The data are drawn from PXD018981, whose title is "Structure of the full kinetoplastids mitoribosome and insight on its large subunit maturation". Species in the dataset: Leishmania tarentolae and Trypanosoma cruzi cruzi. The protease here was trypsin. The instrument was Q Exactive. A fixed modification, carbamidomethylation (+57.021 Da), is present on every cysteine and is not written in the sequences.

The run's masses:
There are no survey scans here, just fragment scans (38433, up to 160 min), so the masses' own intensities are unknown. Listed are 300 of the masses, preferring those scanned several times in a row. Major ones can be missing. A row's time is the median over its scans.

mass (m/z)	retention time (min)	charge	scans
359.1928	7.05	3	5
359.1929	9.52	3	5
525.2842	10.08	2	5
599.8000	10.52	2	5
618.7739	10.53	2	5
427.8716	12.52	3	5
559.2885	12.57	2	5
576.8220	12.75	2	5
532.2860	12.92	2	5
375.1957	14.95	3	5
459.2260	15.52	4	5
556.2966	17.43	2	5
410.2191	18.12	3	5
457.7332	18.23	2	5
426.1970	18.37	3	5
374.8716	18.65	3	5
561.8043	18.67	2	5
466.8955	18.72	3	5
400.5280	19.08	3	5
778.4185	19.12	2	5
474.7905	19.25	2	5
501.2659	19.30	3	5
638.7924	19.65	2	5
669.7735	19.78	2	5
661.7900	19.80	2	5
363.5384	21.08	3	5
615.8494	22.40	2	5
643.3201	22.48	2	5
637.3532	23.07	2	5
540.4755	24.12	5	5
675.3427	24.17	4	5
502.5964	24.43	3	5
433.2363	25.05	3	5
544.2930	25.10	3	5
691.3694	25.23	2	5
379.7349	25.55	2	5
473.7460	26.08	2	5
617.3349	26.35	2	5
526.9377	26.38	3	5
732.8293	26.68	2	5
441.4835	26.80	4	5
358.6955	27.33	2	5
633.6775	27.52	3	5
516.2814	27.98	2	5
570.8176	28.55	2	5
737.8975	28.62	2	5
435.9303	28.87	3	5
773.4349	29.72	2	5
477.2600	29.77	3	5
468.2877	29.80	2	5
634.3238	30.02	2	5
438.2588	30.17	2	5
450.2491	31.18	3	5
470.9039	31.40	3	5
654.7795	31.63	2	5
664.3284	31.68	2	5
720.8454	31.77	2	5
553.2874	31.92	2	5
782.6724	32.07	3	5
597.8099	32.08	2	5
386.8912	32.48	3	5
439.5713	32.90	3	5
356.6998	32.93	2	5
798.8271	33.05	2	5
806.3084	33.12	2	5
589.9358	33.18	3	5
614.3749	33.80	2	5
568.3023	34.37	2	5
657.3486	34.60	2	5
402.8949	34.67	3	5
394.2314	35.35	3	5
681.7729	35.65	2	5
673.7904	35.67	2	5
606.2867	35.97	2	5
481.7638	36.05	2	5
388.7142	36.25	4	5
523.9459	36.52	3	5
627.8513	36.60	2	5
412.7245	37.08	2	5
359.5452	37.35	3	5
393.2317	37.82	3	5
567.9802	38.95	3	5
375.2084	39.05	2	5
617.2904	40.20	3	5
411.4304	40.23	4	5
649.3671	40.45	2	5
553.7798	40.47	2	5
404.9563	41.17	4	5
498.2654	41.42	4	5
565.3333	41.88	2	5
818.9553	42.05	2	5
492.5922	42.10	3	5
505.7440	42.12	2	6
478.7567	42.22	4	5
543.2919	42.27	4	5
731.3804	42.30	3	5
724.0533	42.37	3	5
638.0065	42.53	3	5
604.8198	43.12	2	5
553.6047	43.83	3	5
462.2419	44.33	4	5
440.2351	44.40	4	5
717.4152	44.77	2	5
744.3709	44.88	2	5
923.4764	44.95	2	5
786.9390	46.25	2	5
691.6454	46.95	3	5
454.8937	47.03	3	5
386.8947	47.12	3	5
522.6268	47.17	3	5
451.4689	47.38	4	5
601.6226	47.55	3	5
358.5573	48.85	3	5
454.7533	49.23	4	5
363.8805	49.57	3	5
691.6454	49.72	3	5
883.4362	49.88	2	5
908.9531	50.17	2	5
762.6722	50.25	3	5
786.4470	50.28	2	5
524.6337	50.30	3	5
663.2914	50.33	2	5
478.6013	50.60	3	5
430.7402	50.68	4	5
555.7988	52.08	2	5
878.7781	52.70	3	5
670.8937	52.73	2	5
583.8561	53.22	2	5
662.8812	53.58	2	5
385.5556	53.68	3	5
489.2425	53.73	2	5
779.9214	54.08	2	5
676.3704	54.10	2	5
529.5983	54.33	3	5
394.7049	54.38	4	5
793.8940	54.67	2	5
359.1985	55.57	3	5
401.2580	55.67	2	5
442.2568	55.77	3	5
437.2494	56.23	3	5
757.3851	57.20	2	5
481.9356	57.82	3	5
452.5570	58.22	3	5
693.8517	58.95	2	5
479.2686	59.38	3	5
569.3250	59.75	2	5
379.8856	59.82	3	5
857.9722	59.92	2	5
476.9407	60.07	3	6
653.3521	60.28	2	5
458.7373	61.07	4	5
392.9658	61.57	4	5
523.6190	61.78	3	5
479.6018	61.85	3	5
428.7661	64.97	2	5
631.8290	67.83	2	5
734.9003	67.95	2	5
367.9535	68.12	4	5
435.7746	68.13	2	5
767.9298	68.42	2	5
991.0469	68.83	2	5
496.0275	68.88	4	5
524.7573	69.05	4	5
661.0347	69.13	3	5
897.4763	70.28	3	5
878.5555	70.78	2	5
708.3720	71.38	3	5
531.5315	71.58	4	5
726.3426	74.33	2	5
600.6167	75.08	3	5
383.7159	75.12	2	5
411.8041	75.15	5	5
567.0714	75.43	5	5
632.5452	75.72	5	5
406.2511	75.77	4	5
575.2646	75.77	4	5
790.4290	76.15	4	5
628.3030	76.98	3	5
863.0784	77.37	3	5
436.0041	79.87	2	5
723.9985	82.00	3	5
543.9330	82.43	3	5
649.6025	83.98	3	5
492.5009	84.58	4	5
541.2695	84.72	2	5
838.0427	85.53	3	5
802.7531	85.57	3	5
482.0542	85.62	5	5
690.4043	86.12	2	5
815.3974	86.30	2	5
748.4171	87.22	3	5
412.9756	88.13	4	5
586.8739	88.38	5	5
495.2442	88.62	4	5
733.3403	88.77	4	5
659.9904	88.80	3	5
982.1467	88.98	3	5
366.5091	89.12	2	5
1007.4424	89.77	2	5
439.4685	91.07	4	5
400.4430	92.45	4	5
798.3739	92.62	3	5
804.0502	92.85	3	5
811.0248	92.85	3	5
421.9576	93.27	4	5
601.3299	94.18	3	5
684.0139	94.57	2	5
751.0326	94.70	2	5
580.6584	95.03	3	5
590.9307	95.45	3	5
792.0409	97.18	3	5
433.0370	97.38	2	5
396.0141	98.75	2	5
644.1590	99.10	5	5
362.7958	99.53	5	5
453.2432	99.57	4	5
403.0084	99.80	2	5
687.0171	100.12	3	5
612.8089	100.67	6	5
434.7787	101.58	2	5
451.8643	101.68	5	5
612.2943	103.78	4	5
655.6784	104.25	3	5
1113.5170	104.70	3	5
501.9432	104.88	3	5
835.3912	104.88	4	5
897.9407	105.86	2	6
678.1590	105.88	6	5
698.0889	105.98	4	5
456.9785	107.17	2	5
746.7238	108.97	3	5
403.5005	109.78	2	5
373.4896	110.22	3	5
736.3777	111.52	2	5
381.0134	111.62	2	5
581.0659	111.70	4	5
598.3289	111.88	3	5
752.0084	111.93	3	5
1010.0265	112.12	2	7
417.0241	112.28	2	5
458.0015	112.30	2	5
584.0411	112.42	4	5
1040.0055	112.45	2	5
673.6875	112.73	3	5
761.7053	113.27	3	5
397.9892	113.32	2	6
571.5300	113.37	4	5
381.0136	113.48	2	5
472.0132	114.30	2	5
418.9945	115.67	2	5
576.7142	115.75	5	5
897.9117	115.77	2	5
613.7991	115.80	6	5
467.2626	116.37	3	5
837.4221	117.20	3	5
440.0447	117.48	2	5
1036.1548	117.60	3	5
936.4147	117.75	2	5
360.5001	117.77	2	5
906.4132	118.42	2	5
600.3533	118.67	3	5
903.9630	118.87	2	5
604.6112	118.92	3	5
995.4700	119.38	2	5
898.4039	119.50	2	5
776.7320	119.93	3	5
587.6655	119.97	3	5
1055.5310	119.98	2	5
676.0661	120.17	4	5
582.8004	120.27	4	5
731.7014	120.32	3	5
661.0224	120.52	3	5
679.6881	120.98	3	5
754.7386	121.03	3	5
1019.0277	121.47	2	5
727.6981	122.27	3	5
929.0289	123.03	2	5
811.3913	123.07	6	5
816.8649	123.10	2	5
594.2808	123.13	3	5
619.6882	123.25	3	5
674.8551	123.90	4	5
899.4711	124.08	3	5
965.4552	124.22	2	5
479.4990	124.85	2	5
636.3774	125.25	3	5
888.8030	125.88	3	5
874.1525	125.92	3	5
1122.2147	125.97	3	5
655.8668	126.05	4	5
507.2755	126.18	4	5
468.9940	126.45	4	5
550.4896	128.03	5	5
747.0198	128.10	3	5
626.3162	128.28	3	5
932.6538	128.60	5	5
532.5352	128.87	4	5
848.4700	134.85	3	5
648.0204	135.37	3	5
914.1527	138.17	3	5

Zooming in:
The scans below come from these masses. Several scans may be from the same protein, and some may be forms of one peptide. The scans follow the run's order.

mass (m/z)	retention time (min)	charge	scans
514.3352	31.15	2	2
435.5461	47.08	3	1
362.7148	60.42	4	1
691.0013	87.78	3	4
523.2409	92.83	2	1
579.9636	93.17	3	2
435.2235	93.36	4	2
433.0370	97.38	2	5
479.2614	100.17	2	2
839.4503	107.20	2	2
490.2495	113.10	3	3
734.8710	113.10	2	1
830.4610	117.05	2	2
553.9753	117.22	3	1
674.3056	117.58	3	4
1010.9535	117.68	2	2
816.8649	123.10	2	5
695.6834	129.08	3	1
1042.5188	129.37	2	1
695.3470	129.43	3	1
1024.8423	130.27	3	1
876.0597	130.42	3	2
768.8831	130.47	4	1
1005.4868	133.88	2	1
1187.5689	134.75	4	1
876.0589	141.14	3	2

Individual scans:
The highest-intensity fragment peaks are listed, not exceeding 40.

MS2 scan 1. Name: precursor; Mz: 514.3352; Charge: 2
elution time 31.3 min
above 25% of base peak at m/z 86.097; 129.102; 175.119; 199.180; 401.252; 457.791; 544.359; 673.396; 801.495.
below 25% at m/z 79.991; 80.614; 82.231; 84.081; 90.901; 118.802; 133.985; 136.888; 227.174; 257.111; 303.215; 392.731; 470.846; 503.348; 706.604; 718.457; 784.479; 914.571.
Shortlist:
- LLKEQIKR (prob. 0.99)
Explained peaks:
immonium K-17 84.081
immonium L/I 86.097
y1 175.119
a2 199.180
b2 227.174
y2 303.215
y6-17^2 392.731
y6^2 401.252
y7^2 457.791
y4 544.359
y5 673.396
y6-17 784.479
y6 801.495
y7 914.571

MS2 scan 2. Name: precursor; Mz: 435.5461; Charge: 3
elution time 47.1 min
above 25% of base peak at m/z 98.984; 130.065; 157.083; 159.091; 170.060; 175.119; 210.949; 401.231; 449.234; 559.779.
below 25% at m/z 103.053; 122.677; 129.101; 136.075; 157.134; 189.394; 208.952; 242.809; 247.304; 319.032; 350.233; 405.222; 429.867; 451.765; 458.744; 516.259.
Shortlist:
- WSDDPVRHHR (prob. 0.99)
Explained peaks:
immonium W 159.091
y1 175.119
y6^2 401.231
prec-17^3 429.867
y3 449.234
y7^2 458.744
y8^2 516.259
y9^2 559.779

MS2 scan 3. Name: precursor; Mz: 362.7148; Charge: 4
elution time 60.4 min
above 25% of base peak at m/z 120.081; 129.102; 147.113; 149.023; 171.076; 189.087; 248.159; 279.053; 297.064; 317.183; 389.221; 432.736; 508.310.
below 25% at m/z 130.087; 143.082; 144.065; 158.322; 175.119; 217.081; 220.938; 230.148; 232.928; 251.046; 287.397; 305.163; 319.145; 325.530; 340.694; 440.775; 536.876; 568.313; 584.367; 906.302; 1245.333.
Shortlist:
- ALKASLSPSVYRR (prob. 0.90)
Explained peaks:
y1 175.119
y5^2 340.694
y6^2 389.221
y7^2 432.736
y10^2 568.313
b6 584.367

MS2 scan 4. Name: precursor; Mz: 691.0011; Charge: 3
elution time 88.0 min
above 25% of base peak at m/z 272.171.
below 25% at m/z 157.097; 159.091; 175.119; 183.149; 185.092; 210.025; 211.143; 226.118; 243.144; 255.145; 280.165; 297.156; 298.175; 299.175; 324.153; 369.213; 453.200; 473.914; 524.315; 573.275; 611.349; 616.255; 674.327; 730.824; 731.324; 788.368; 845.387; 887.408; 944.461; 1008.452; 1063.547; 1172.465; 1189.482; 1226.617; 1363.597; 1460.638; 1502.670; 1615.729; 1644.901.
Shortlist:
- SPLANKPPEEYGNTWDPR (prob. 0.99)
Explained peaks:
a2 157.097
immonium W 159.091
y1 175.119
internal PL-28 183.149
b2 185.092
internal PL 211.143
internal NK 243.144
y2-17 255.145
y2 272.171
b3-18 280.165
b3 298.175
internal PPE 324.153
b4 369.213
internal PPEE 453.200
internal PLANK 524.315
y4 573.275
b6 611.349
y5 674.327
y12^2 730.824
y12^2+i 731.324
y6 788.368
y7 845.387
y15^2 887.408
y8 1008.452
b10 1063.547
b11 1226.617
y11 1363.597
y12 1460.638

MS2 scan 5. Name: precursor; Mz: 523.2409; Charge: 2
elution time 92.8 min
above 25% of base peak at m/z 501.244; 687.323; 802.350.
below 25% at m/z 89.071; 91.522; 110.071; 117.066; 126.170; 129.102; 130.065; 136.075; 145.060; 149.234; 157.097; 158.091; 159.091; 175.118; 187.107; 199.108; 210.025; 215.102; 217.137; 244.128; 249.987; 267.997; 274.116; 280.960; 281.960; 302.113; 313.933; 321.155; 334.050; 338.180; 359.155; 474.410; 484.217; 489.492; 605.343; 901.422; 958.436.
Shortlist:
- SGVDWYYR (prob. 0.99)
Explained peaks:
a2 117.066
internal GV-28 129.102
immonium Y 136.075
b2 145.060
internal GV 157.097
y1-17 158.091
immonium W 159.091
y1 175.118
internal VD-28 187.107
internal VD 215.102
b3 244.128
internal DW-28 274.116
internal DW 302.113
y2-17 321.155
y2 338.180
b4 359.155
y3-17 484.217
y3 501.244
y4 687.323
y5 802.350
y6 901.422
y7 958.436

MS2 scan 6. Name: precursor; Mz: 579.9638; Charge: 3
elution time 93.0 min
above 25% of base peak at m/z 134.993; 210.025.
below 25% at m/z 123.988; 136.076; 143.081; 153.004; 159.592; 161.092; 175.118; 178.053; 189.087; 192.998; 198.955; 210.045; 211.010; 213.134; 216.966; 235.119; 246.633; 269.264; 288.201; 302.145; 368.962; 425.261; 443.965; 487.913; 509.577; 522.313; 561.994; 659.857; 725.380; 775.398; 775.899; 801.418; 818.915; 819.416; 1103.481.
Shortlist:
- TSTMERYYALPHLR (prob. 0.99)
Explained peaks:
immonium Y 136.076
a2 161.092
y1 175.118
b2 189.087
y3^2 213.134
y2 288.201
y3 425.261
y4 522.313
y12^2 775.398
y13^2 818.915
b9 1103.481

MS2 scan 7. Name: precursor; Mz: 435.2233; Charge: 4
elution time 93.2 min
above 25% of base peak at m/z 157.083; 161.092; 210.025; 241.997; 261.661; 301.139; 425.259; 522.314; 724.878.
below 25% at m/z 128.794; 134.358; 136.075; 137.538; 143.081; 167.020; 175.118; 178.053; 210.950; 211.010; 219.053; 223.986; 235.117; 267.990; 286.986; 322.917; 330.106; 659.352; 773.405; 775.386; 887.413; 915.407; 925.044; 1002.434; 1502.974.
The same neutral mass as scan 6, in a different charge state and at about the same time. The peaks in common include scan 6's y1, y3, y4 and y12^2.
Shortlist:
- TSTMERYYALPHLR (prob. 0.90)
Explained peaks:
immonium Y 136.075
a2 161.092
y1 175.118
y4^2 261.661
y3 425.259
y4 522.314
y10^2 659.352
y11^2 724.878
y12^2 775.386

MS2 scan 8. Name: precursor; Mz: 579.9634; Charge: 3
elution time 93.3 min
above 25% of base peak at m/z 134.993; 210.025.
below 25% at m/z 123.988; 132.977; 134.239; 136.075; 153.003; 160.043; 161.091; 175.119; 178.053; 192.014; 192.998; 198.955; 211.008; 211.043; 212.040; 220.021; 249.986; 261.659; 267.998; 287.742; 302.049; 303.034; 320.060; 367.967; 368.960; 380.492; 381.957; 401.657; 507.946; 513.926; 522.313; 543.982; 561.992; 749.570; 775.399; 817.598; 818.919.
The same precursor as scan 6 and at about the same time. Recurring here: that scan's y1, y4, y12^2 and y13^2.
Shortlist:
- TSTMERYYALPHLR (prob. 0.90)
Explained peaks:
immonium Y 136.075
a2 161.091
y1 175.119
y4^2 261.659
y4 522.313
y12^2 775.399
y13^2 818.919

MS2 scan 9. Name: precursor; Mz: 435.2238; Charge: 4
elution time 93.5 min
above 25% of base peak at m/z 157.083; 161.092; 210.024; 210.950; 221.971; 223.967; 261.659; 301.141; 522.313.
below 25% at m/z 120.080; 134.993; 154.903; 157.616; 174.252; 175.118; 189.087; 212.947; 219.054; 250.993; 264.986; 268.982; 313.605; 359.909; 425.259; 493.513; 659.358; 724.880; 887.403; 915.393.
Same precursor as scan 7 and at about the same time. The peaks in common include that scan's y1, y3, y4, y4^2, y10^2 and y11^2.
Shortlist:
- TSTMERYYALPHLR (prob. 0.90)
Explained peaks:
a2 161.092
y1 175.118
b2 189.087
y4^2 261.659
y3 425.259
y4 522.313
y10^2 659.358
y11^2 724.880

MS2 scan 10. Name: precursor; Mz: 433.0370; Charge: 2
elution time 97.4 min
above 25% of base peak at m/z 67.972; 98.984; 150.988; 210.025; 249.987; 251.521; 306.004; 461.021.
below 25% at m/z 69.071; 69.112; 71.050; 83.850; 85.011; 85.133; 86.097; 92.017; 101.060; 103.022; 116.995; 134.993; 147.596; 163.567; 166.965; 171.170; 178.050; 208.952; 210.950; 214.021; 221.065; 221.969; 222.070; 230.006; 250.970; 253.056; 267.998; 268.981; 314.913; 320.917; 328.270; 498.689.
Shortlist: unassigned

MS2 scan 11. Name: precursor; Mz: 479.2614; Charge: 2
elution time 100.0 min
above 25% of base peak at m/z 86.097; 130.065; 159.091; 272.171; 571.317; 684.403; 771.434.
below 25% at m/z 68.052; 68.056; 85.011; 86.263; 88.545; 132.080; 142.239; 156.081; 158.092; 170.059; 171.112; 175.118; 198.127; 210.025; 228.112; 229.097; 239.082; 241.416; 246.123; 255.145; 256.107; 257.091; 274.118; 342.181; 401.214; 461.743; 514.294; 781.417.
Shortlist:
- WSIGLEPR (prob. 0.99)
Explained peaks:
immonium L/I 86.097
y1-17 158.092
immonium W 159.091
internal IG 171.112
y1 175.118
a2 246.123
y2-17 255.145
b2-18 256.107
y2 272.171
b2 274.118
y3 401.214
y4 514.294
y5 571.317
y6 684.403
y7 771.434

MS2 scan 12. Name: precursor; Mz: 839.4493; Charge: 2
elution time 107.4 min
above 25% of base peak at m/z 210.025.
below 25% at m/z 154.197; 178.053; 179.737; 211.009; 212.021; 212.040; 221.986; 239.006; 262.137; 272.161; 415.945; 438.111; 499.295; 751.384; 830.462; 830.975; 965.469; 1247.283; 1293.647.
Shortlist:
- TGLLSIQDVHDNLPR (prob. 0.45)
- TGLISIQDVHDNLPR (prob. 0.45)
Leucine and isoleucine cannot be told apart here.
Explained peaks (top candidate):
b3 272.161
y4 499.295
y6 751.384
y8 965.469
b12 1293.647

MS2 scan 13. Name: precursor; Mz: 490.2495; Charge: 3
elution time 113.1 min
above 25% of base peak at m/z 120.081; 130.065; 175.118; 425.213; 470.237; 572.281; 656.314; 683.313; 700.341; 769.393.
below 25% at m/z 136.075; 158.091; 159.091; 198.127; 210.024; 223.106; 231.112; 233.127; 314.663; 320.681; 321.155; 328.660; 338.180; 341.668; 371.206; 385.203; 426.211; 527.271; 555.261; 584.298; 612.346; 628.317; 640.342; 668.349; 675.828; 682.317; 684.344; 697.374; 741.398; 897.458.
Shortlist:
- TPRDWLQFSYR (prob. 0.99)
Explained peaks:
immonium F 120.081
immonium Y 136.075
y1-17 158.091
immonium W 159.091
y1 175.118
y2-17 321.155
b5^2 328.660
y2 338.180
y5-18^2 341.668
b6^2 385.203
y3 425.213
b4 470.237
y4-17 555.261
y4 572.281
a5 628.317
b5 656.314
internal PRDWL 668.349
y10-17^2 675.828
y5-17 683.313
y10^2 684.344
y5 700.341
a6 741.398
b6 769.393
b7 897.458

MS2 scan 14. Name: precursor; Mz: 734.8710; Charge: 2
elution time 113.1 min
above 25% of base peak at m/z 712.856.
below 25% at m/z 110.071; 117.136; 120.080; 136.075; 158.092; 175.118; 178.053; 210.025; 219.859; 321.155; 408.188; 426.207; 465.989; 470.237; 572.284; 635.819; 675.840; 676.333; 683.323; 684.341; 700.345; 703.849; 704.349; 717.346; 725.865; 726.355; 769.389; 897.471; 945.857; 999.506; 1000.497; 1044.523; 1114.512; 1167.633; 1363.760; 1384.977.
The same neutral mass as scan 13, in a different charge state and at about the same time. The peaks in common include scan 13's b4, b6, b7, y1, y4, y5 and y10^2.
Shortlist:
- TPRDWLQFSYR (prob. 0.99)
Explained peaks:
immonium F 120.080
immonium Y 136.075
y1-17 158.092
y1 175.118
y2-17 321.155
y3-17 408.188
b4 470.237
y4 572.284
y9^2 635.819
y10-17^2 675.840
y5-17 683.323
y10^2 684.341
y5 700.345
prec-18^2 725.865
prec-17^2 726.355
b6 769.389
b7 897.471
y7 999.506
b8 1044.523
y8 1114.512

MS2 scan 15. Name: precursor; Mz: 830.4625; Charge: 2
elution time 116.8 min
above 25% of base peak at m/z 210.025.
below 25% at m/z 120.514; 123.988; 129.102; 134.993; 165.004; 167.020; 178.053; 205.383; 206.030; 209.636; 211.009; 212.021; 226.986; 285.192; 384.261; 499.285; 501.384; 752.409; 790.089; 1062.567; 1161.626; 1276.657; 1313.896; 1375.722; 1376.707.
Shortlist:
- GVKVDVDTMNVLLTR (prob. 0.90)
Explained peaks:
a2 129.102
b3 285.192
b4 384.261
b5 499.285
y13^2 752.409
y9 1062.567
y10 1161.626
y11 1276.657
y12 1375.722

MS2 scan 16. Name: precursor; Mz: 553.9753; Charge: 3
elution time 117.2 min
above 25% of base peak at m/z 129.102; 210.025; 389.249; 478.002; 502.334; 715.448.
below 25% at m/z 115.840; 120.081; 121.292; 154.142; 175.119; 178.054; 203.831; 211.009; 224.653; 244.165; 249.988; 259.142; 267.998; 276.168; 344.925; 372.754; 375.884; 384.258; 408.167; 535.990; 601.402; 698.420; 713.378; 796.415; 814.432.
Shortlist:
- GVKVDVDTMNVLLTR (prob. 0.99)
Explained peaks:
a2 129.102
y1 175.119
y2-17 259.142
y2 276.168
b4 384.258
y3 389.249
y4 502.334
y5 601.402
y6-17 698.420
b7 713.378
y6 715.448
b8-18 796.415
b8 814.432

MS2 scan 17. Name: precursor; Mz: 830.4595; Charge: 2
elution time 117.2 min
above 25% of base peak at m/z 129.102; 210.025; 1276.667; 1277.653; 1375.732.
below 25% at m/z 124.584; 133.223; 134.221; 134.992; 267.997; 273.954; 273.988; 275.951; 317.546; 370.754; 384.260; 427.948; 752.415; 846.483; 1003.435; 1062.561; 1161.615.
The same precursor as scan 15 and at about the same time. The peaks in common include scan 15's b4, y9, y10, y11, y12 and y13^2.
Shortlist:
- GVKVDVDTMNVLLTR (prob. 0.90)
Explained peaks:
a2 129.102
b4 384.260
y13^2 752.415
y7 846.483
y9 1062.561
y10 1161.615
y11 1276.667
y12 1375.732

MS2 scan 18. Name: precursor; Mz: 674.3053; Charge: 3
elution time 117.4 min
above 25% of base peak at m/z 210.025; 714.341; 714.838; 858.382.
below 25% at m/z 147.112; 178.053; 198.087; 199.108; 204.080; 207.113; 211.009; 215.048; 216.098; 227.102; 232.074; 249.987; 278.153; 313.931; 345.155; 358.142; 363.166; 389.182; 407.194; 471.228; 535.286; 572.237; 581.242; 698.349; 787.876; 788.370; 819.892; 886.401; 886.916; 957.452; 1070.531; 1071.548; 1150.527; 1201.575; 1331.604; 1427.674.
Shortlist:
- ACQSFPEMLVCYKEMK (prob. 0.99)
Explained peaks:
y1 147.112
internal QS-18 198.087
internal PE-28 199.108
a2 204.080
internal QS 216.098
internal PE 227.102
b2 232.074
y2 278.153
internal QSF-18 345.155
internal PEM 358.142
internal QSF 363.166
y3-18 389.182
y3 407.194
internal PEML 471.228
y4 535.286
y5 698.349
y11^2 714.341
y11^2+i 714.838
y12^2 787.876
y6 858.382
y14-18^2 886.401
y14-17^2 886.916
y7 957.452
y8 1070.531
y9 1201.575
y11 1427.674

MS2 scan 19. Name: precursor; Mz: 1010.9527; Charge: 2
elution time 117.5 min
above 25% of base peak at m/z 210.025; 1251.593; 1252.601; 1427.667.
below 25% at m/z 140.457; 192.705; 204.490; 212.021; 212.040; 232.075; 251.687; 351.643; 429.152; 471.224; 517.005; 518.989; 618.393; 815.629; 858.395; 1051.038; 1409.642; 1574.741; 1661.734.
The same neutral mass as scan 18, in a different charge state and at about the same time. The peaks in common include that scan's b2, y6 and y11.
Shortlist:
- ACQSFPEMLVCYKEMK (prob. 0.90)
Explained peaks:
b2 232.075
b4-18 429.152
internal PEML 471.224
y6 858.395
y11-18 1409.642
y11 1427.667
y12 1574.741

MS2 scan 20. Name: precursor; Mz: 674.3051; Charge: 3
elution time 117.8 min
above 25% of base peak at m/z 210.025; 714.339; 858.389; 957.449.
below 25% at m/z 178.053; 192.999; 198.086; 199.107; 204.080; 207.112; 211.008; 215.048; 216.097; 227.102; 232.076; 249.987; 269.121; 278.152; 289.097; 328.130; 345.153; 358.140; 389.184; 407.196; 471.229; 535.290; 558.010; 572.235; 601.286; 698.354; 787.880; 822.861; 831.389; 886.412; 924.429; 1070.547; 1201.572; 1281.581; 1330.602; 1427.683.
The same precursor as scan 18 and at about the same time. The peaks in common include scan 18's y5, y6, y7, y8, y9, y11, y11^2 and y12^2.
Shortlist:
- ACQSFPEMLVCYKEMK (prob. 0.99)
Explained peaks:
internal QS-18 198.086
internal PE-28 199.107
a2 204.080
internal QS 216.097
internal PE 227.102
b2 232.076
y2 278.152
internal CQ 289.097
internal PEM 358.140
y3-18 389.184
y3 407.196
internal PEML 471.229
y4 535.290
y9^2 601.286
y5 698.354
y11^2 714.339
y12^2 787.880
y13-17^2 822.861
y13^2 831.389
y6 858.389
y14-18^2 886.412
y7 957.449
y8 1070.547
y9 1201.572
y10 1330.602
y11 1427.683

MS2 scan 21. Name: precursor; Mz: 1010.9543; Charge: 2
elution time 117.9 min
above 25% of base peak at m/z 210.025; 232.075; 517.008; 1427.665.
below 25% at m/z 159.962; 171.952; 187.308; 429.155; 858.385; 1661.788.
Same neutral mass as scan 18, at another charge and at about the same time. Recurring here: that scan's b2, y6 and y11.
Shortlist:
- ACQSFPEMLVCYKEMK (prob. 0.90)
Explained peaks:
b2 232.075
b4-18 429.155
y6 858.385
y11 1427.665
y13 1661.788

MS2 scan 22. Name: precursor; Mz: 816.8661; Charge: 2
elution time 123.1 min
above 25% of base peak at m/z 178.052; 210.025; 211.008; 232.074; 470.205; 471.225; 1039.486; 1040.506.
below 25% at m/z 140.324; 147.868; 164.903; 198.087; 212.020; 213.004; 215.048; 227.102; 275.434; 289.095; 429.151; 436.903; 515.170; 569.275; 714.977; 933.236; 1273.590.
Compared with scan 20, the neutral mass is about 388.18 Da lighter. Shared peaks include scan 20's b2. Moved by the same mass: that scan's y6 to 470.205 (y3 here), y7 to 569.275 (y4 here), y11 to 1039.486 (y8 here).
Shortlist:
- ACQSFPEMLVCYK (prob. 0.90)
Explained peaks:
b2 232.074
b4-18 429.151
y3 470.205
internal PEML 471.225
y4 569.275
y8 1039.486
y10 1273.590

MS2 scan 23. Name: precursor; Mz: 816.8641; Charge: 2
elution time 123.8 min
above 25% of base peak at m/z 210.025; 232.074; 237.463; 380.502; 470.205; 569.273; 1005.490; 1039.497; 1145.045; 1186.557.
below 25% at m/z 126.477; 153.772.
Same precursor as scan 22. Shared peaks include that scan's b2, y3, y4 and y8.
Shortlist:
- ACQSFPEMLVCYK (prob. 0.90)
Explained peaks:
b2 232.074
y3 470.205
y4 569.273
y8 1039.497
y9 1186.557

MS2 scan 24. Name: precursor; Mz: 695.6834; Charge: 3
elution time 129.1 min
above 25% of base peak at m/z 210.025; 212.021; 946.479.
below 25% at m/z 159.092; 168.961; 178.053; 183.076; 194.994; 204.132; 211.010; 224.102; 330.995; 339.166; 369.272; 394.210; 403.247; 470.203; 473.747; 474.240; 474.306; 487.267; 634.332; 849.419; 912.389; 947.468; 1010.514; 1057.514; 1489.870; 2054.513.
Shortlist:
- SGPPMPTTLQQPSGAFPWGK via the M+1 peak (prob. 0.90)
Explained peaks:
immonium W 159.092
y2 204.132
b3-18 224.102
b4 339.166
b5 470.203
y9^2 473.747
y4 487.267
y5 634.332
y8 849.419
y9 946.479
b10 1010.514
y10-17 1057.514

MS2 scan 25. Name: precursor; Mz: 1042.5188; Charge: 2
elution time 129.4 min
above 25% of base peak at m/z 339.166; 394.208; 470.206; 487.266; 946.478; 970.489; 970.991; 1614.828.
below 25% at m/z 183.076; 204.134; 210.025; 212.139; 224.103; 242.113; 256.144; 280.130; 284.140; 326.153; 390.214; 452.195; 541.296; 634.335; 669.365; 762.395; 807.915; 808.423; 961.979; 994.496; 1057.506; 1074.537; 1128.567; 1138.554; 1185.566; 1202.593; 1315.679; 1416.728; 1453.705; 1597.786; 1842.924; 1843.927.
Shortlist:
- SGPPMPTTLQQPSGAFPWGK (prob. 0.99)
Explained peaks:
y2 204.134
b3-18 224.103
b3 242.113
internal PW-28 256.144
internal PW 284.140
internal PPM 326.153
b4 339.166
y3 390.214
b5-18 452.195
b5 470.206
y4 487.266
internal PTTLQ 541.296
y5 634.335
y7 762.395
y15^2 807.915
y15^2+i 808.423
y9 946.478
y18-17^2 961.979
y18^2 970.489
y18^2+i 970.991
y10-17 1057.506
y10 1074.537
b11 1138.554
y11-17 1185.566
y11 1202.593
y12 1315.679
y13 1416.728
y15 1614.828
y17 1842.924
y17+i 1843.927

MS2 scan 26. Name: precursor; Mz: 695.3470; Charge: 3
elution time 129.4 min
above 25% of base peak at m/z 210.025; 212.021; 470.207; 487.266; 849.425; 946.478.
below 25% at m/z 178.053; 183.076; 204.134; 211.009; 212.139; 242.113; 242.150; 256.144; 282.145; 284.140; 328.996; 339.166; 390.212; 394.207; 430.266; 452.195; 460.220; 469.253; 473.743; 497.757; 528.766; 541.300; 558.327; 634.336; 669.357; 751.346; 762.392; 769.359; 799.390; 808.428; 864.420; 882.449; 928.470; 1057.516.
The same neutral mass as scan 25, in a different charge state and at about the same time. Shared peaks include that scan's b4, b5, y2, y3, y4, y5, y7 and y9.
Shortlist:
- SGPPMPTTLQQPSGAFPWGK (prob. 0.99)
Explained peaks:
y2 204.134
b3 242.113
internal LQ 242.150
internal PW-28 256.144
internal PW 284.140
b4 339.166
y3 390.212
b5-18 452.195
internal PSGAF 460.220
y4-18 469.253
b5 470.207
y9^2 473.743
y4 487.266
y10-18^2 528.766
internal PTTLQ 541.300
y5 634.336
internal PTTLQQ 669.357
b8-18 751.346
y7 762.392
b8 769.359
y8 849.425
b9-18 864.420
y9-18 928.470
y9 946.478
y10-17 1057.516

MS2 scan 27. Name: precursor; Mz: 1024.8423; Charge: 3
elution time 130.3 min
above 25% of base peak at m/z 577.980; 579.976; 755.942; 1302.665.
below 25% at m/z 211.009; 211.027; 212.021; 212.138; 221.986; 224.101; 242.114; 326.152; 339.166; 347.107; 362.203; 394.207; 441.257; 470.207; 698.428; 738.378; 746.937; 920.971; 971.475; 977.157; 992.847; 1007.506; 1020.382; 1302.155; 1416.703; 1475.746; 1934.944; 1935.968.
Compared with scan 25, this peptide measures about 988.48 Da heavier. Shared peaks include scan 25's b3, b4 and b5. Moved by the same mass, divided by the ion's charge: scan 25's y4 to 1475.746 (y13 here), y9 to 1934.944 (y18 here), y15^2 to 1302.155 (y24^2 here).
Shortlist:
- SGPPMPTTLQQPSGAFPWGKYTHMLGGTK (prob. 0.90)
Explained peaks:
b3-18 224.101
b3 242.114
b4 339.166
y4 362.203
b5 470.207
y13^2 738.378
y9 1007.506
y24^2 1302.155
y13 1475.746
y18 1934.944

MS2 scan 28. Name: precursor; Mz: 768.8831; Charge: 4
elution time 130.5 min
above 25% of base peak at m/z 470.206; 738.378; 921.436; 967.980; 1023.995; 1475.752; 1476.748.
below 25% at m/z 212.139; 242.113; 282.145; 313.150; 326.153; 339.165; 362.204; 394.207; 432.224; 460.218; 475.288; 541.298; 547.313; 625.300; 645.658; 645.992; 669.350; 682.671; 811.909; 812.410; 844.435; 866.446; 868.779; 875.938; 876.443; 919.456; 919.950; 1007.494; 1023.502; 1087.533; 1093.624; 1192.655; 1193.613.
The same neutral mass as scan 27, at another charge and at about the same time. Recurring here: scan 27's b3, b4, b5, y4, y9, y13 and y13^2.
Shortlist:
- SGPPMPTTLQQPSGAFPWGKYTHMLGGTK (prob. 0.90)
Explained peaks:
b3 242.113
y8^3 282.145
internal QPS 313.150
internal PPM 326.153
b4 339.165
y4 362.204
internal PSGAF 460.218
b5 470.206
y5 475.288
internal PTTLQ 541.298
internal PPMPTT 625.300
y18^3 645.658
y18^3+i 645.992
y13^2 738.378
y14^2 811.909
y14^2+i 812.410
y8 844.435
y16^2 875.938
y16^2+i 876.443
y17^2 919.456
y17^2+i 919.950
y18^2 967.980
y9 1007.494
y19-17^2 1023.502
y19-17^2+i 1023.995
y20-17^2 1087.533
y13 1475.752
y13+i 1476.748

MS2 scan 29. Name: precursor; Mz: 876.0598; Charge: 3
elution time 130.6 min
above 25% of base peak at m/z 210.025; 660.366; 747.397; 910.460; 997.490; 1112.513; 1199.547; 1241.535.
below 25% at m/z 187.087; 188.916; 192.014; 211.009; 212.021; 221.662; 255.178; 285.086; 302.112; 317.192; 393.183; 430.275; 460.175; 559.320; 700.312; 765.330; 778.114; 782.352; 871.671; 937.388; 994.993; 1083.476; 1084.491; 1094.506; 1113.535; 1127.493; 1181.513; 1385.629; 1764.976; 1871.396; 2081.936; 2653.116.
Shortlist:
- SAWDPAHFNTNWSDSYSTEIAAR (prob. 0.99)
Explained peaks:
internal WD 302.112
y3 317.192
y4 430.275
b4 460.175
y5 559.320
y6 660.366
y7 747.397
b7 765.330
y8 910.460
y9 997.490
y10-18 1094.506
y10 1112.513
b10 1127.493
y11 1199.547
b11 1241.535
y12 1385.629

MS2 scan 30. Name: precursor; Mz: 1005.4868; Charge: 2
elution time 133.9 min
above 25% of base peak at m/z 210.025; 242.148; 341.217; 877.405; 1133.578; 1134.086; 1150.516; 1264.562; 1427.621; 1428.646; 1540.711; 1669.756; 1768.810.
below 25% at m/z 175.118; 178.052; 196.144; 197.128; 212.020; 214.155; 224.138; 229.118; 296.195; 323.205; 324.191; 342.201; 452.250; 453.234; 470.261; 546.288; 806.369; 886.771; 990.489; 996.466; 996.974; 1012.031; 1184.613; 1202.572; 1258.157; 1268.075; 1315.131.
Shortlist:
- QLVELYNCLAMEEIER (prob. 0.99)
Explained peaks:
y1 175.118
a2 214.155
b2-18 224.138
internal VE 229.118
b2 242.148
b3-18 323.205
b3-17 324.191
b3 341.217
internal LVE 342.201
b4-18 452.250
b4-17 453.234
b4 470.261
y4 546.288
y6 806.369
y7 877.405
y8 990.489
prec-18^2 996.466
prec-17^2 996.974
b9 1133.578
y9 1150.516
y10 1264.562
y11 1427.621
y12 1540.711
y13 1669.756
y14 1768.810

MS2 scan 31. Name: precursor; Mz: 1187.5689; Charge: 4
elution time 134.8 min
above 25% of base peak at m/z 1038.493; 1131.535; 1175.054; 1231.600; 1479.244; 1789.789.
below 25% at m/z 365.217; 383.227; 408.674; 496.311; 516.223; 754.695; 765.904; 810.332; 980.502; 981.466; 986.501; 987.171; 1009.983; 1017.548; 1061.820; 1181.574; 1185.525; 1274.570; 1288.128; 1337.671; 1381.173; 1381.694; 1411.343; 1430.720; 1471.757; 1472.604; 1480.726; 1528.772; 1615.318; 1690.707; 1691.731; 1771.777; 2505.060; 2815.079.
Shortlist: no reliable match

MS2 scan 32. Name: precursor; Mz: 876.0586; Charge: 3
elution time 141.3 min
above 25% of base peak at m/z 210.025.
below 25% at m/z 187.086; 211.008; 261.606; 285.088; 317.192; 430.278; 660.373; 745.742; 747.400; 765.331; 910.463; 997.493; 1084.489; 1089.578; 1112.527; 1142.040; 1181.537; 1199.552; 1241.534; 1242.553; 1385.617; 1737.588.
Same precursor as scan 29, but 11 min later. Shared peaks include scan 29's y4, y6, y7, y8, y9, y10, y11 and y12.
Shortlist:
- SAWDPAHFNTNWSDSYSTEIAAR (prob. 0.90)
Explained peaks:
y3 317.192
y4 430.278
y6 660.373
y7 747.400
b7 765.331
y8 910.463
y9 997.493
y10 1112.527
y11-18 1181.537
y11 1199.552
b11 1241.534
y12 1385.617

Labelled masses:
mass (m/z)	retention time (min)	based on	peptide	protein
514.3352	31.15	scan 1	LLKEQIKR	Uncharacterized protein (A0A2V2W7M5)
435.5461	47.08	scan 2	WSDDPVRHHR	Uncharacterized protein (A0A7J6Y0E1)
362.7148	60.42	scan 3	ALKASLSPSVYRR	Uncharacterized protein (A0A2V2W7M5)
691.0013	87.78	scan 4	SPLANKPPEEYGNTWDPR	Uncharacterized protein (A0A7J6Y0E1)
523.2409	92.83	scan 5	SGVDWYYR	Uncharacterized protein (A0A7J6Y0E1)
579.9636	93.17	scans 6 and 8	TSTMERYYALPHLR	Uncharacterized protein (A0A7J6Y0E1)
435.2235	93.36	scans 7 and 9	TSTMERYYALPHLR	Uncharacterized protein (A0A7J6Y0E1)
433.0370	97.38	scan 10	unknown	-
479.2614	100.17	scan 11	WSIGLEPR	Uncharacterized protein (A0A2V2W7M5)
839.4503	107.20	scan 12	TGLLSIQDVHDNLPR (I or L uncertain)	Uncharacterized protein (A0A7J6Y0E1)
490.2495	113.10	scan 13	TPRDWLQFSYR	Uncharacterized protein (A0A2V2W7M5)
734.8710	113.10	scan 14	TPRDWLQFSYR	Uncharacterized protein (A0A2V2W7M5)
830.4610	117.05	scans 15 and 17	GVKVDVDTMNVLLTR	Uncharacterized protein (A0A2V2W7M5)
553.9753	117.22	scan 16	GVKVDVDTMNVLLTR	Uncharacterized protein (A0A2V2W7M5)
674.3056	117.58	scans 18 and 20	ACQSFPEMLVCYKEMK	Uncharacterized protein (A0A2V2W7M5)
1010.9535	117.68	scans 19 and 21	ACQSFPEMLVCYKEMK	Uncharacterized protein (A0A2V2W7M5)
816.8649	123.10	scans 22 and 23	ACQSFPEMLVCYK	Uncharacterized protein (A0A2V2W7M5)
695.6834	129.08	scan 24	SGPPMPTTLQQPSGAFPWGK via the M+1 peak	Uncharacterized protein (A0A7J6Y0E1)
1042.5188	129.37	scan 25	SGPPMPTTLQQPSGAFPWGK	Uncharacterized protein (A0A7J6Y0E1)
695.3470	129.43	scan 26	SGPPMPTTLQQPSGAFPWGK	Uncharacterized protein (A0A7J6Y0E1)
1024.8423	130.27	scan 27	SGPPMPTTLQQPSGAFPWGKYTHMLGGTK	Uncharacterized protein (A0A7J6Y0E1)
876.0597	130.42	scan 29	SAWDPAHFNTNWSDSYSTEIAAR	Uncharacterized protein (A0A2V2W7M5)
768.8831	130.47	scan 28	SGPPMPTTLQQPSGAFPWGKYTHMLGGTK	Uncharacterized protein (A0A7J6Y0E1)
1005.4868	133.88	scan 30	QLVELYNCLAMEEIER	Uncharacterized protein (A0A2V2W7M5)
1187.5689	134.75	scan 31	unknown	-
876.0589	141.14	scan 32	SAWDPAHFNTNWSDSYSTEIAAR	Uncharacterized protein (A0A2V2W7M5)

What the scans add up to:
- Scans 1, 3, 11, 13, 14, 15, 16, 17, 18, 19, 20, 21, 22, 23, 29, 30 and 32: 9 peptides of Uncharacterized protein (C3747_146g35, A0A2V2W7M5, Trypanosoma cruzi). These scans cover residues 16-38, 46-64, 76-91, 94-108, 163-178, 187-194 and 201-213 of its 677 residues.
- Scans 2, 4, 5, 6, 7, 8, 9, 12, 24, 25, 26, 27 and 28: 7 peptides of Uncharacterized protein (ECC02_007044, A0A7J6Y0E1, Trypanosoma cruzi). These scans cover residues 43-68, 83-92, 163-177 and 225-267 of its 285 residues.